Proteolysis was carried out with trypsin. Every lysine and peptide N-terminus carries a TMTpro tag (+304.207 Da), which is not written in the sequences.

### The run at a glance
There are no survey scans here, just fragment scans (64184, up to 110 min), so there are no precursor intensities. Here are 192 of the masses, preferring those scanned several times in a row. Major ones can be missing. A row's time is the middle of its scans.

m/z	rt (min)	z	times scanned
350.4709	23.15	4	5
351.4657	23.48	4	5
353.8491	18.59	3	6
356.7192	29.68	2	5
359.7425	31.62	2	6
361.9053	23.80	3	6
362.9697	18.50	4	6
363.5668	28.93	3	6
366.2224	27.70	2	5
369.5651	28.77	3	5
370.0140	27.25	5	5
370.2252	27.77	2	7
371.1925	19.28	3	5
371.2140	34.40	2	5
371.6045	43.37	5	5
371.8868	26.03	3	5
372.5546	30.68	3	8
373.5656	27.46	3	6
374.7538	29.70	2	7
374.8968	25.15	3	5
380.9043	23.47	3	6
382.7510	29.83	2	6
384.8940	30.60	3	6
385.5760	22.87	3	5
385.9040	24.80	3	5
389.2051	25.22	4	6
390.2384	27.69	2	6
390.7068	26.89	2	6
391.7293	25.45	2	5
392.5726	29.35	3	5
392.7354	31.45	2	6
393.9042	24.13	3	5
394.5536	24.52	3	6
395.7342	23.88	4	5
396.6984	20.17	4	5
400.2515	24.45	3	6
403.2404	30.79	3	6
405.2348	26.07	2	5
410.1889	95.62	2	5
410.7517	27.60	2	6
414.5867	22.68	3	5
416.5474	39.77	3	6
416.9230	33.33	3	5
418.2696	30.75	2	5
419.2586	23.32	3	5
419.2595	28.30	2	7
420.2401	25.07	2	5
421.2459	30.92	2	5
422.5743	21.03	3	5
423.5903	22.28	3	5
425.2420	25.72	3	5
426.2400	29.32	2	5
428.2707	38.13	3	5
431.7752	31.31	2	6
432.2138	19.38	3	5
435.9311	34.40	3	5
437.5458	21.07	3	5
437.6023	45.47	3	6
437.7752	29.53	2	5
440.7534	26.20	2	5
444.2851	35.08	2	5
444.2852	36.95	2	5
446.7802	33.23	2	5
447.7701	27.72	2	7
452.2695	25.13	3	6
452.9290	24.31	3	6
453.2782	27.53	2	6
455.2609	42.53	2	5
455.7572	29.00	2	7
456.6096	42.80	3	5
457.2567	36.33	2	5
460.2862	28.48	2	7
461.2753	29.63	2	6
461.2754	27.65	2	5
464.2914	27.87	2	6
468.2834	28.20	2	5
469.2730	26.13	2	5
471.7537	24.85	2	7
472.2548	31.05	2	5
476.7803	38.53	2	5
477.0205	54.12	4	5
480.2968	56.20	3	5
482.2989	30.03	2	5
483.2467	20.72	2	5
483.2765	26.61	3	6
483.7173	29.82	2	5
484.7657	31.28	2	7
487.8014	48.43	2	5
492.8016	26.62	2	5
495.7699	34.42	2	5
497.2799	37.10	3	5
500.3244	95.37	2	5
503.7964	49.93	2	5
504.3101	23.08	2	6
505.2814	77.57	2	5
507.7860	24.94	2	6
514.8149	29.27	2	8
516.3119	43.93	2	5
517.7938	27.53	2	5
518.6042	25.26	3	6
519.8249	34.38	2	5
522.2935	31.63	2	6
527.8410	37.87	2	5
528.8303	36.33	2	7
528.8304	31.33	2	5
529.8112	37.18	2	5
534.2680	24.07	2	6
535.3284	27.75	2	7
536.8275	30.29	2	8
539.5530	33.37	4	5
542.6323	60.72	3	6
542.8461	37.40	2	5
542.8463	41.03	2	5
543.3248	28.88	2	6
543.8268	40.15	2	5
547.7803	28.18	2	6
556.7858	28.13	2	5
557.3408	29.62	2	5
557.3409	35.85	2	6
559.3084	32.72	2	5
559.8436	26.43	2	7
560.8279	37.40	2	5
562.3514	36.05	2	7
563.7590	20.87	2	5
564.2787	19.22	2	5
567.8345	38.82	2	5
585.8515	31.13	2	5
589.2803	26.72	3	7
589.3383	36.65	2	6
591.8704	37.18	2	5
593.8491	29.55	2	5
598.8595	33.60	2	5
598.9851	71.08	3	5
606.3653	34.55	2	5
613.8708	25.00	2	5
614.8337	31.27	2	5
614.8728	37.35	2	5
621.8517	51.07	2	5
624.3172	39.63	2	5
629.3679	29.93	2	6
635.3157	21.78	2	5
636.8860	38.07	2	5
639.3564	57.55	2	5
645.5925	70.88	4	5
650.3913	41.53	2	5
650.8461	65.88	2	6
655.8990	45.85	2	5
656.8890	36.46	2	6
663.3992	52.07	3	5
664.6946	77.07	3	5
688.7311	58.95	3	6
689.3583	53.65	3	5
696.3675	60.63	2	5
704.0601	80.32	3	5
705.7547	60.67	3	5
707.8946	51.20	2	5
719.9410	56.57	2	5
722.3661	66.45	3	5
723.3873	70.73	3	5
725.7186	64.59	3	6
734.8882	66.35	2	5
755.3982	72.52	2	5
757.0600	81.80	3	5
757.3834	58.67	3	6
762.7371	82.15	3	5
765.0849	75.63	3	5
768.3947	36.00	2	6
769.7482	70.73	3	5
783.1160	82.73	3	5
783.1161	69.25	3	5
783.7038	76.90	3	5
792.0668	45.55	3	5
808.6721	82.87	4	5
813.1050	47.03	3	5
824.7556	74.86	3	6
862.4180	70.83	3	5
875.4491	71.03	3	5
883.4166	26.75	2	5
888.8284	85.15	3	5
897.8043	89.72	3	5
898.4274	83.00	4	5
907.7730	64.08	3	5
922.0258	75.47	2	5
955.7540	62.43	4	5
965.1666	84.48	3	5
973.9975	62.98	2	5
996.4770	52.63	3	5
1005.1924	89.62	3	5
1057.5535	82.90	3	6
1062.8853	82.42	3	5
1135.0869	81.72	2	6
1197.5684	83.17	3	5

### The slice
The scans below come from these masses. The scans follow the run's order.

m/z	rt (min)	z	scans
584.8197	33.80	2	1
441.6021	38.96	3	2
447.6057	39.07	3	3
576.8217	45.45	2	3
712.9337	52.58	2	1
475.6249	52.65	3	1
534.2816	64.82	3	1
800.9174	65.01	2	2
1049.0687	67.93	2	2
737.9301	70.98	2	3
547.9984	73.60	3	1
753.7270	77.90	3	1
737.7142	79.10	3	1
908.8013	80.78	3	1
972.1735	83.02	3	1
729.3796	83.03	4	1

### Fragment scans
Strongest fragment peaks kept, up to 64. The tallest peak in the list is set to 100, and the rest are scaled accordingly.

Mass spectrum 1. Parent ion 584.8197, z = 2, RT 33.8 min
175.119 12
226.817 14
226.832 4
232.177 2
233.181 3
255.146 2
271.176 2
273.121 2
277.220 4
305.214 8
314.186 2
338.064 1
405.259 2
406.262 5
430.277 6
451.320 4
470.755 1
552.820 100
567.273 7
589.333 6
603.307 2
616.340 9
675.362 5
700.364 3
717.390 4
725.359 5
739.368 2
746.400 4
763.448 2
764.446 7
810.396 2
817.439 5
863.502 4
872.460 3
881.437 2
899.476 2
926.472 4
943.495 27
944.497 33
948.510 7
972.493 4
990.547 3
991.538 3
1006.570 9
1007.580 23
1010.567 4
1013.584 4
Peaks accounted for: {"y1 +R": 175.12, "y4 +AAL": 430.28, "y6 +GE": 616.34, "y7 +T": 717.39, "b4": 739.37, "b5 +A": 810.40, "b6 +A": 881.44, "y2-NH3": 271.18, "y7-NH3": 700.36, "b4-CH4SO": 675.36, "b5-CH4SO": 746.40, "b6-CH4SO": 817.44, "parent-CH4SO 2+": 552.82, "whole tag": 305.21}
Putative peptide: M(ox)TGEAALR
Estimated confidence: fairly confident

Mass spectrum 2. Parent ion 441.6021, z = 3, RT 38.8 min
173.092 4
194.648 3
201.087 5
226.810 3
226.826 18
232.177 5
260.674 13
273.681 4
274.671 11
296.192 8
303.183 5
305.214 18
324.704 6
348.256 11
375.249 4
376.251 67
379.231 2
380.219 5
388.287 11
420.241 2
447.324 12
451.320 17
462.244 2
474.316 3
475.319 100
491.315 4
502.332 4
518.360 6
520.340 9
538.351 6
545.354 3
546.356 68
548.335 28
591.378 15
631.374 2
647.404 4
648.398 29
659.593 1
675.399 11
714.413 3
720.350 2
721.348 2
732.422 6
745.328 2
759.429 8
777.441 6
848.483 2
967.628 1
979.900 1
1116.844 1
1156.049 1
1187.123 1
Peaks accounted for: {"y1 +K": 451.32, "y2 +S(-h2o)": 520.34, "y2 2+": 260.67, "y3 +A": 591.38, "y3 2+": 296.19, "y4 +G": 648.40, "y4 2+": 324.70, "y5 +E": 777.44, "y6 +A": 848.48, "b1 +A": 376.25, "b2 +V": 475.32, "b3 +A": 546.36, "b4 +E": 675.40, "b5 +G": 732.42, "y2-H2O": 502.33, "y4-NH3": 631.37, "y5-H2O": 759.43, "y5-H2O 2+": 380.22, "b5-H2O": 714.41, "a1": 348.26, "a2": 447.32, "a3": 518.36, "a4": 647.40, "int AE-CO": 173.09, "int AE": 201.09, "whole tag": 305.21}
Putative peptide: AVAEGAS(-h2o)K
Estimated confidence: fairly confident

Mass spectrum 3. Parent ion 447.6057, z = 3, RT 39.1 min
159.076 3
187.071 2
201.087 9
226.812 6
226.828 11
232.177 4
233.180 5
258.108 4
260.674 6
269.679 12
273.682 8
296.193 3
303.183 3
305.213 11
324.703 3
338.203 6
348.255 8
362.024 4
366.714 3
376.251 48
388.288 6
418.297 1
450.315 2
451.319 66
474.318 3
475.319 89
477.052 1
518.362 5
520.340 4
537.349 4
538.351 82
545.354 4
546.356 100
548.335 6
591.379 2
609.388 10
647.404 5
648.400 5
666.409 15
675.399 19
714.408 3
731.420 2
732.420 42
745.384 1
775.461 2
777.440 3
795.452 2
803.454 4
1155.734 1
Against scan 2, the neutral mass is about 18.01 Da heavier. Recurring here: scan 2's b1, b2, b3, b4, b5 and y1. Shifted by that mass, divided by the ion's charge: scan 2's y2 to 538.35, y2 2+ to 269.68, y3 to 609.39, y4 to 666.41, y5 to 795.45.
Peaks accounted for: {"y1 +K": 451.32, "y2 +S": 538.35, "y2 2+": 269.68, "y3 +A": 609.39, "y4 +G": 666.41, "y5 +E": 795.45, "b1 +A": 376.25, "b2 +V": 475.32, "b3 +A": 546.36, "b4 +E": 675.40, "b5 +G": 732.42, "b6 +A": 803.45, "y2-H2O": 520.34, "y2-H2O 2+": 260.67, "y3-H2O": 591.38, "y3-H2O 2+": 296.19, "y4-H2O": 648.40, "y4-H2O 2+": 324.70, "y5-H2O": 777.44, "b5-H2O": 714.41, "a1": 348.26, "a3": 518.36, "a4": 647.40, "a6": 775.46, "int AS": 159.08, "int EG": 187.07, "int AE": 201.09, "int AEG": 258.11, "whole tag": 305.21}
Putative peptide: AVAEGASK
Estimated confidence: confident

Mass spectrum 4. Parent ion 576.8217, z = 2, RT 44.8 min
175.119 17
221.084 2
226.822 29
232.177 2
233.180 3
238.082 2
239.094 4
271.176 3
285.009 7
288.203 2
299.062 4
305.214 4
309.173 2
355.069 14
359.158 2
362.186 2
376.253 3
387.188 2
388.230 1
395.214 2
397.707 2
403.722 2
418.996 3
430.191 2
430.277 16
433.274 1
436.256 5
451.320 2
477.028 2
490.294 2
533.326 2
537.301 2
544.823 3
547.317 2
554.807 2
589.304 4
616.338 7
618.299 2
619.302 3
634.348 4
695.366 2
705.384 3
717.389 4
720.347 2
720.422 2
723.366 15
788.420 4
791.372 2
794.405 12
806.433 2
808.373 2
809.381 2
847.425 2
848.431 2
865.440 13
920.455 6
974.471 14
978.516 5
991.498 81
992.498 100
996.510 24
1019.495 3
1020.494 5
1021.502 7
Compared with scan 1, this peptide measures about 16.00 Da lighter. The peaks in common include that scan's y1, y4, y6 and y7. Moved by the same mass: scan 1's b4 to 723.37, b5 to 794.41, b6 to 865.44.
Peaks accounted for: {"y1 +R": 175.12, "y2 +L": 288.20, "y4 +AA": 430.28, "y6 +GE": 616.34, "y7 +T": 717.39, "b1 +M": 436.26, "b2 +T": 537.30, "b4 +GE": 723.37, "b5 +A": 794.41, "b6 +A": 865.44, "b7 +L": 978.52, "y2-NH3": 271.18, "b6-H2O": 847.43, "a4": 695.37, "int TGEA": 359.16, "whole tag": 305.21, "b6-H2O isotope": 848.43}
Putative peptide: MTGEAALR
Estimated confidence: confident
Probably mixed in: AGGGSATLSM(ox)GQAAAR [z=3] - y4 388.23, b2 433.27, b3 490.29, b4 547.32, b5 634.35, b6 705.38, y7 720.35, b7 806.43, y9 920.46, y10 1021.50

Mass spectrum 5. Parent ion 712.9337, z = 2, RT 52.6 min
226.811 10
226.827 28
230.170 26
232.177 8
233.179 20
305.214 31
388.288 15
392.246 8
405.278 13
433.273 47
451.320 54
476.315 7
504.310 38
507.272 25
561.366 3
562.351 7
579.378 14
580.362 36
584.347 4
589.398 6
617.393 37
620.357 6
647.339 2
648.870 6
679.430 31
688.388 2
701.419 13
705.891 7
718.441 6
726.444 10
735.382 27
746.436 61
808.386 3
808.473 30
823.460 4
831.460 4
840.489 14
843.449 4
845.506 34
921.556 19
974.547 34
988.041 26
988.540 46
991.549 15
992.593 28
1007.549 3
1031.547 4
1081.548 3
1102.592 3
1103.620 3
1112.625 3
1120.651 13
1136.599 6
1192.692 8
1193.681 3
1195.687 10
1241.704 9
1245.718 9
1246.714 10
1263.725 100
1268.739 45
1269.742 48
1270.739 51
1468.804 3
Peaks accounted for: {"y1 +K": 451.32, "y2 +E": 580.36, "y3 +V": 679.43, "y4 +E": 808.47, "y5 +L": 921.56, "y6 +A": 992.59, "b1 +Q": 433.27, "b2 +A": 504.31, "b3 +L": 617.39, "b4 +E": 746.44, "b5 +V": 845.51, "b6 +E": 974.55, "y2-H2O": 562.35, "a1": 405.28, "a2": 476.32, "a3": 589.40, "a4": 718.44, "whole tag": 305.21}
Putative peptide: QALEVEK
Estimated confidence: confident
Probably mixed in: SDIDKENFQK [z=3] - b2 507.27, y2 579.38, b3 620.36, y3 726.44, b4 735.38, y4 840.49

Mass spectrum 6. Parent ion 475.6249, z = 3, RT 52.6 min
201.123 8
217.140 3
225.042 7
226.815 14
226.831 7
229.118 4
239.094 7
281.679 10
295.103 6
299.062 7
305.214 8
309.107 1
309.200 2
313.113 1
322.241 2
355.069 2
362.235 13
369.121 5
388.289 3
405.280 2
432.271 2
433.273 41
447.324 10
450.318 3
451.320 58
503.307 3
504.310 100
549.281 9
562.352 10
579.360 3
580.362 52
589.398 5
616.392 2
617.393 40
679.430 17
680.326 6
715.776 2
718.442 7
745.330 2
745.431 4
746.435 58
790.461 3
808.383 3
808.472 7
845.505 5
The same neutral mass as scan 5, at another charge and at about the same time. Recurring here: that scan's b2, b3, b4, b5, y1, y2, y3 and y4.
Peaks accounted for: {"y1 +K": 451.32, "y2 +E": 580.36, "y3 +V": 679.43, "y4 +E": 808.47, "b1 +Q": 433.27, "b2 +A": 504.31, "b3 +L": 617.39, "b4 +E": 746.44, "b5 +V": 845.51, "y2-H2O": 562.35, "y2-H2O 2+": 281.68, "y4-H2O": 790.46, "a1": 405.28, "a3": 589.40, "a4": 718.44, "int EV-CO": 201.12, "int EV": 229.12, "whole tag": 305.21}
Putative peptide: QALEVEK
Estimated confidence: confident

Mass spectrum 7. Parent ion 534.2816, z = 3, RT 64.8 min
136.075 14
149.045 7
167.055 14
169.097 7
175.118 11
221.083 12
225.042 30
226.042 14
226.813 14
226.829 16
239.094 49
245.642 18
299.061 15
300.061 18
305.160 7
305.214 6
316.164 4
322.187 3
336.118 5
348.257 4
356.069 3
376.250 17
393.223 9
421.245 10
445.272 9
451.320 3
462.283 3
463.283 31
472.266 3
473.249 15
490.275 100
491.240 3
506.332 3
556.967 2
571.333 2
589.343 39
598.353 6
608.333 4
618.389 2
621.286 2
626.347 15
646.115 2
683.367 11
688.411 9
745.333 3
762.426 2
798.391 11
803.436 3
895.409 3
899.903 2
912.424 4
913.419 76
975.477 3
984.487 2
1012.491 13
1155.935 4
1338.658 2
Peaks accounted for: {"y1 +R": 175.12, "y2 +F": 322.19, "y3 +A": 393.22, "y4 +P": 490.28, "y4 2+": 245.64, "y5 +V": 589.34, "y6 +V": 688.41, "y7 +D": 803.44, "y9 +GD": 975.48, "b1 +A": 376.25, "b2 +S": 463.28, "b3 +Y": 626.35, "b4 +G": 683.37, "b5 +D": 798.39, "b6 +D": 913.42, "b7 +V": 1012.49, "y2-NH3": 305.16, "y4-H2O": 472.27, "y4-NH3": 473.25, "b2-H2O": 445.27, "b3-H2O": 608.33, "b6-H2O": 895.41, "a1": 348.26, "a3": 598.35, "a7": 984.49, "int PA": 169.10, "int PAF": 316.16, "int YGD": 336.12, "imm Y": 136.08, "whole tag": 305.21}
Putative peptide: ASYGDDVVPAFR
Estimated confidence: confident

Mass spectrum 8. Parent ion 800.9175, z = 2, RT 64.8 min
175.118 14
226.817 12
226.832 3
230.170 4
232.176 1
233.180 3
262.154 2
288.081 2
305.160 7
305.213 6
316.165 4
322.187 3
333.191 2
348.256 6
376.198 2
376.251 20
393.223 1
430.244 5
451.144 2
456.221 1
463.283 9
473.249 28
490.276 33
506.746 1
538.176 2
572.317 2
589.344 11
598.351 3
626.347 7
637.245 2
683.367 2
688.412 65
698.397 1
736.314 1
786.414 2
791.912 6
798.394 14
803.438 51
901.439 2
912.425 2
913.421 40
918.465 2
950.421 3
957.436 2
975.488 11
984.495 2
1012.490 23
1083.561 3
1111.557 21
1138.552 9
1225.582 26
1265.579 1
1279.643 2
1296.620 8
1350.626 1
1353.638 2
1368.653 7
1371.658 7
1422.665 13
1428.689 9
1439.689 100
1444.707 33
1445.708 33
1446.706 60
The same neutral mass as scan 7, in a different charge state and at about the same time. The peaks in common include scan 7's y1, y2, y3, y4, y5, y6, y7 and y9.
Peaks accounted for: {"y1 +R": 175.12, "y2 +F": 322.19, "y3 +A": 393.22, "y4 +P": 490.28, "y5 +V": 589.34, "y6 +V": 688.41, "y7 +D": 803.44, "y8 +D": 918.47, "y9 +G": 975.49, "y10 +Y": 1138.55, "y11 +S": 1225.58, "b1 +A": 376.25, "b2 +S": 463.28, "b3 +Y": 626.35, "b4 +G": 683.37, "b5 +D": 798.39, "b6 +D": 913.42, "b7 +V": 1012.49, "b8 +V": 1111.56, "b10 +PA": 1279.64, "y2-NH3": 305.16, "y3-NH3": 376.20, "y4-NH3": 473.25, "y5-NH3": 572.32, "y7-NH3": 786.41, "y8-NH3": 901.44, "a1": 348.26, "a3": 598.35, "a7": 984.50, "a8": 1083.56, "parent-H2O 2+": 791.91, "int GDD": 288.08, "int PAF": 316.17, "int YGDD": 451.14, "whole tag": 305.21}
Putative peptide: ASYGDDVVPAFR
Estimated confidence: confident

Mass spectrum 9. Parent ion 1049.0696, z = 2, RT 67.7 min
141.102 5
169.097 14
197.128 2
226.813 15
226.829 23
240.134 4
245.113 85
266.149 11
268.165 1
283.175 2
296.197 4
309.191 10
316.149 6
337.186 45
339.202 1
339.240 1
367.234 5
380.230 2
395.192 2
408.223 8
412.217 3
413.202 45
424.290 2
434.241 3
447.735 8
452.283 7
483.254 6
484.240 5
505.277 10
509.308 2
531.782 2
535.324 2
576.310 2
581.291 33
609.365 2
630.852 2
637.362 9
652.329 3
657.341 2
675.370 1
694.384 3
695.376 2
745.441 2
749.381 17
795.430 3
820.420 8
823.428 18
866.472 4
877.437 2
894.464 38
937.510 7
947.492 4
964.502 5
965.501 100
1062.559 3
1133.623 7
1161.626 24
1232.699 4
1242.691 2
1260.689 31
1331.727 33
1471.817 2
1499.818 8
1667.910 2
Peaks accounted for: no assignments
Putative peptide: no confident match

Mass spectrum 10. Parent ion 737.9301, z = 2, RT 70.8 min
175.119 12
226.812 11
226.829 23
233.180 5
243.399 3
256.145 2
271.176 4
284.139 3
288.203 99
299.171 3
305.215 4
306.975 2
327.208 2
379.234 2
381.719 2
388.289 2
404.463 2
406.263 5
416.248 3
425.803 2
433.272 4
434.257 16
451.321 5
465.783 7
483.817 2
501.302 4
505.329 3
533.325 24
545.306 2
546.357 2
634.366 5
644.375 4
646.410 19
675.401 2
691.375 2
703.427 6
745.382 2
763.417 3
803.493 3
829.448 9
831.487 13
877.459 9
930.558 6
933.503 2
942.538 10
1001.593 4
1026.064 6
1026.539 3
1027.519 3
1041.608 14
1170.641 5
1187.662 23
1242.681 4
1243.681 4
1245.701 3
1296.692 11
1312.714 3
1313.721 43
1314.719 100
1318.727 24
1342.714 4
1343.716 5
Peaks accounted for: {"y1 +R": 175.12, "y2 +L": 288.20, "y5 +AAD": 545.31, "y6 +V": 644.38, "y8 +GQ": 829.45, "y9 +I": 942.54, "y10 +V": 1041.61, "b1 +Q(deam)": 434.26, "b2 +V": 533.33, "b3 +I": 646.41, "b4 +G": 703.43, "b5 +Q": 831.49, "b6 +V": 930.56, "b7 +A": 1001.59, "b9 +AD": 1187.66, "y2-NH3": 271.18, "b9-NH3": 1170.64, "a1": 406.26, "a2": 505.33, "a5": 803.49, "int IGQ": 299.17, "whole tag": 305.22}
Putative peptide: Q(deam)VIGQVAADLR
Estimated confidence: confident

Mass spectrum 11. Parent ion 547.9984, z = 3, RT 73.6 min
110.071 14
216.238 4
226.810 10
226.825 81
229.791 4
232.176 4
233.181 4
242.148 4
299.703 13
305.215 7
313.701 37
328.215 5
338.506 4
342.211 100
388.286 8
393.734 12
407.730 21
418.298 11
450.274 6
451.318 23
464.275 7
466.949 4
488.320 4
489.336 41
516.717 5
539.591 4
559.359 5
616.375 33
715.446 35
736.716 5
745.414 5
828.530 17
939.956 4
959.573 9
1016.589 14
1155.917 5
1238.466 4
Peaks accounted for: {"y4": 488.32, "y5 +A": 559.36, "y6 +G": 616.38, "y7 +V": 715.45, "y8 +I": 828.53, "y9 +M": 959.57, "y10 +G": 1016.59, "b1 +I": 418.30, "b2 +A": 489.34, "b3 2+ +H": 313.70, "b4 2+ +G": 342.21, "b5 2+ +M": 407.73, "b6 2+ +I": 464.28, "int GAL": 242.15, "imm H": 110.07, "whole tag": 305.22}
Putative peptide: IAHGMIVGALISR
Estimated confidence: confident

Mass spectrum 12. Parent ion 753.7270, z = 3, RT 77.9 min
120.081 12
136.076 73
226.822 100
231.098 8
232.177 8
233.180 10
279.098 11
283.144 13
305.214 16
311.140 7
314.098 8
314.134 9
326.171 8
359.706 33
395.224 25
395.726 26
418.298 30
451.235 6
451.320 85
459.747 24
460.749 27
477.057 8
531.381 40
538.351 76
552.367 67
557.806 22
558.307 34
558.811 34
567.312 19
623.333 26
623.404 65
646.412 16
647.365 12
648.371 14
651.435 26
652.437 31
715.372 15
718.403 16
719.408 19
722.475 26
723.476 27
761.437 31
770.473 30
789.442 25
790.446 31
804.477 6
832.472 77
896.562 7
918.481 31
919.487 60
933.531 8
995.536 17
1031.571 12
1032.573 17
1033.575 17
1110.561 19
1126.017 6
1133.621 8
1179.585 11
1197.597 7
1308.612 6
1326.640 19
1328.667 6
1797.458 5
Peaks accounted for: {"y1 +K": 451.32, "y2 +T": 552.37, "y3 +A": 623.40, "y4 +F": 770.47, "y5 +Y": 933.53, "b1 +L": 418.30, "b2 +I": 531.38, "b3 +N(deam)": 646.41, "b4 +D": 761.44, "b5 +A": 832.47, "b6 +Y": 995.54, "b7 +D": 1110.56, "b8 +S": 1197.60, "b9 +E": 1326.64, "b8-H2O": 1179.59, "a5": 804.48, "imm F": 120.08, "imm Y": 136.08, "whole tag": 305.21}
Putative peptide: LIN(deam)DAYDSEYFATK
Estimated confidence: confident

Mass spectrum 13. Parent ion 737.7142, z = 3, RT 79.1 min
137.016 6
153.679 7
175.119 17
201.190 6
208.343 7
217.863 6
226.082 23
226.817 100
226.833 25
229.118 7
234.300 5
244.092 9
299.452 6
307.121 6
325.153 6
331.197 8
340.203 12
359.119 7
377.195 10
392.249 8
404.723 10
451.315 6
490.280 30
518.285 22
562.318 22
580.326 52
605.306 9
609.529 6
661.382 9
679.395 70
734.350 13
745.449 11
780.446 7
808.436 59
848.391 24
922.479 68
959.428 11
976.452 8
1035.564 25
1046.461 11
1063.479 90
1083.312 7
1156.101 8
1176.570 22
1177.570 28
Peaks accounted for: {"y1 +R": 175.12, "y3 +MA": 377.20, "y4 +L": 490.28, "y5 +D": 605.31, "y6 +E": 734.35, "y7 +N": 848.39, "y8 +Q": 976.45, "y9 +S": 1063.48, "y10 +I": 1176.57, "b1 +S": 392.25, "b3 +ST": 580.33, "b4 +V": 679.40, "b5 +E": 808.44, "b6 +N": 922.48, "b7 +L": 1035.56, "y8-NH3": 959.43, "y9-NH3": 1046.46, "b3-H2O": 562.32, "b4-H2O": 661.38, "a5": 780.45, "int EN-H2O": 226.08, "int VE": 229.12, "int EN": 244.09, "int NED": 359.12, "y10 isotope": 1177.57}
Putative peptide: SSTVENLISQNEDLMAR
Estimated confidence: confident

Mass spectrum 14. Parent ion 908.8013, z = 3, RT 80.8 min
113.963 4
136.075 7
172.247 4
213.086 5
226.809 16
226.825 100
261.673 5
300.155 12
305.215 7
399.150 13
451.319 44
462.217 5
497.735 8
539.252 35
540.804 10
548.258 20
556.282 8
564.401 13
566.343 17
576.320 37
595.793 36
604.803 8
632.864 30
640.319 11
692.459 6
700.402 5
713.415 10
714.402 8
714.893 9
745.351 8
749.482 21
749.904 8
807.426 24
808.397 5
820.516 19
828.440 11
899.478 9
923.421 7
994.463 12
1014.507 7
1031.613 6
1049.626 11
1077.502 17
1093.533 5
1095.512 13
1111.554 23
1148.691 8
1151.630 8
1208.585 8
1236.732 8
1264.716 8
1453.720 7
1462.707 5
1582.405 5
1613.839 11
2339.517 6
Peaks accounted for: {"y1 +K": 451.32, "y2 +D": 566.34, "y3 +F": 713.42, "y4 +D": 828.44, "y5 +A": 899.48, "y6 +D": 1014.51, "y7 +P": 1111.55, "y7 2+": 556.28, "b6 2+": 540.80, "b7 +A": 1151.63, "b7 2+": 576.32, "b8 +L": 1264.72, "b8 2+": 632.86, "b9 2+ +Y": 714.40, "b10 2+ +A": 749.90, "b11 +D": 1613.84, "b11 2+": 807.43, "y7-H2O": 1093.53, "y8-H2O": 1208.59, "a8": 1236.73, "int DP": 213.09, "int ADPD": 399.15, "imm Y": 136.08, "whole tag": 305.22}
Putative peptide: RLDEVYALYADPDADFDK
Estimated confidence: confident
Probably mixed in: SGETEDATIADLAVGTAAGQIK [z=3] - y2 564.40, y3 692.46, y4 749.48, b5 808.40, y5 820.52, b6 923.42, b7 994.46, y8 1049.63, b8 1095.51, y9 1148.69

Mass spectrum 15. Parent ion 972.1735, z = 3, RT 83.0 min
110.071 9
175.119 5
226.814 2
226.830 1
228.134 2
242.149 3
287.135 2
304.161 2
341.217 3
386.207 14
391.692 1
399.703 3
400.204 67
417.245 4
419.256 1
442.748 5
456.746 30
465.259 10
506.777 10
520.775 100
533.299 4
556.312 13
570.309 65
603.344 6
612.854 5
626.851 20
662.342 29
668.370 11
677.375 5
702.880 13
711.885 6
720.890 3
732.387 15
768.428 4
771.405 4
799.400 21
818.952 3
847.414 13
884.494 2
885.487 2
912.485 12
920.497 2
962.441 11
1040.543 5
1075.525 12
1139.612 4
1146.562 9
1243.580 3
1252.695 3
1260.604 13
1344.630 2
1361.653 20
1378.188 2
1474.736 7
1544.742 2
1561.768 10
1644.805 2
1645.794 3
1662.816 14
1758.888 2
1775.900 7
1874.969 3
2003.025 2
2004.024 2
Peaks accounted for: {"y1 +R": 175.12, "y2 +E": 304.16, "y3 +I": 417.25, "y5 +SV": 603.34, "y6 +E": 732.39, "y7 +D": 847.41, "y8 +D": 962.44, "y9 +L": 1075.53, "y10 +A": 1146.56, "y11 +N": 1260.60, "y12 +T": 1361.65, "y13 +L": 1474.74, "y14 +S": 1561.77, "y15 +T": 1662.82, "y16 +I": 1775.90, "y17 +V": 1874.97, "y18 +Q": 2003.03, "b1 +N": 419.26, "b2 +N": 533.30, "b3 +E": 662.34, "b4 +H": 799.40, "b4 2+": 400.20, "b5 +I": 912.49, "b5 2+": 456.75, "b6 +Q": 1040.54, "b6 2+": 520.78, "b7 +V": 1139.61, "b7 2+": 570.31, "b8 +I": 1252.70, "b8 2+": 626.85, "b9 2+ +T": 677.38, "b10 2+ +S": 720.89, "b14 2+": 920.50, "y2-NH3": 287.14, "y11-NH3": 1243.58, "y12-NH3": 1344.63, "y14-NH3": 1544.74, "y15-H2O": 1644.81, "y15-NH3": 1645.79, "b4-NH3 2+": 391.69, "b9-H2O 2+": 668.37, "b10-H2O 2+": 711.89, "b11-H2O 2+": 768.43, "b12-H2O 2+": 818.95, "a4": 771.41, "a5": 884.49, "int QV": 228.13, "int IQ": 242.15, "int IQV": 341.22, "imm H": 110.07, "y18 isotope": 2004.02}
Putative peptide: NNEHIQVITSLTNALDDESVIER
Estimated confidence: confident

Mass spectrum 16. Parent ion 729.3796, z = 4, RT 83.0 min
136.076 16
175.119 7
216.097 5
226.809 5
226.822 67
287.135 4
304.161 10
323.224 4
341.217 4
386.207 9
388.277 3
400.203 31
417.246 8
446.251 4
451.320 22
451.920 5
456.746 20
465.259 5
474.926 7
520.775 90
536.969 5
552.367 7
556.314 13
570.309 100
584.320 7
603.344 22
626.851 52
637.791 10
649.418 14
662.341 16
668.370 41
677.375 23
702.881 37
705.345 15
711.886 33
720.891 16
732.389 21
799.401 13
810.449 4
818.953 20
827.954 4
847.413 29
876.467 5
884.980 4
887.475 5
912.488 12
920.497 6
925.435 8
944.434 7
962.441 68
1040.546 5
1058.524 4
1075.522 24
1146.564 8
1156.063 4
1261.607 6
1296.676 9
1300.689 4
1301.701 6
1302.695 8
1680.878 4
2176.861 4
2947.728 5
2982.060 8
The same neutral mass as scan 15, at another charge and at about the same time. Recurring here: that scan's y2, y3, y5, y6, y7, y8, y9 and y10.
Peaks accounted for: {"y1 +R": 175.12, "y2 +E": 304.16, "y3 +I": 417.25, "y5 +SV": 603.34, "y6 +E": 732.39, "y7 +D": 847.41, "y8 +D": 962.44, "y9 +L": 1075.52, "y10 +A": 1146.56, "b3 +NNE": 662.34, "b4 +H": 799.40, "b4 2+": 400.20, "b5 +I": 912.49, "b5 2+": 456.75, "b6 +Q": 1040.55, "b6 2+": 520.78, "b7 2+ +V": 570.31, "b8 2+ +I": 626.85, "b9 2+ +T": 677.38, "b10 2+ +S": 720.89, "b12 2+ +LT": 827.95, "b13 2+ +N": 884.98, "b14 2+ +A": 920.50, "y2-NH3": 287.14, "y8-H2O": 944.43, "b9-H2O 2+": 668.37, "b10-H2O 2+": 711.89, "b12-H2O 2+": 818.95, "b13-NH3 2+": 876.47, "int TN": 216.10, "int IQV": 341.22}
Putative peptide: NNEHIQVITSLTNALDDESVIER
Estimated confidence: confident

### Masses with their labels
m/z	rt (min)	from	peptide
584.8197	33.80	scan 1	M(ox)TGEAALR
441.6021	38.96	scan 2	AVAEGAS(-h2o)K
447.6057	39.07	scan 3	AVAEGASK
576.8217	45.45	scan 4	MTGEAALR
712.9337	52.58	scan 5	QALEVEK
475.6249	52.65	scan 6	QALEVEK
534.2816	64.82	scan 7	ASYGDDVVPAFR
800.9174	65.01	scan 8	ASYGDDVVPAFR
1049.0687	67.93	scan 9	unknown
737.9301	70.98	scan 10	Q(deam)VIGQVAADLR
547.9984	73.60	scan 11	IAHGMIVGALISR
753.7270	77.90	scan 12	LIN(deam)DAYDSEYFATK
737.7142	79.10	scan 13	SSTVENLISQNEDLMAR
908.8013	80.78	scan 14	RLDEVYALYADPDADFDK
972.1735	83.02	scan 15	NNEHIQVITSLTNALDDESVIER
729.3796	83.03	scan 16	NNEHIQVITSLTNALDDESVIER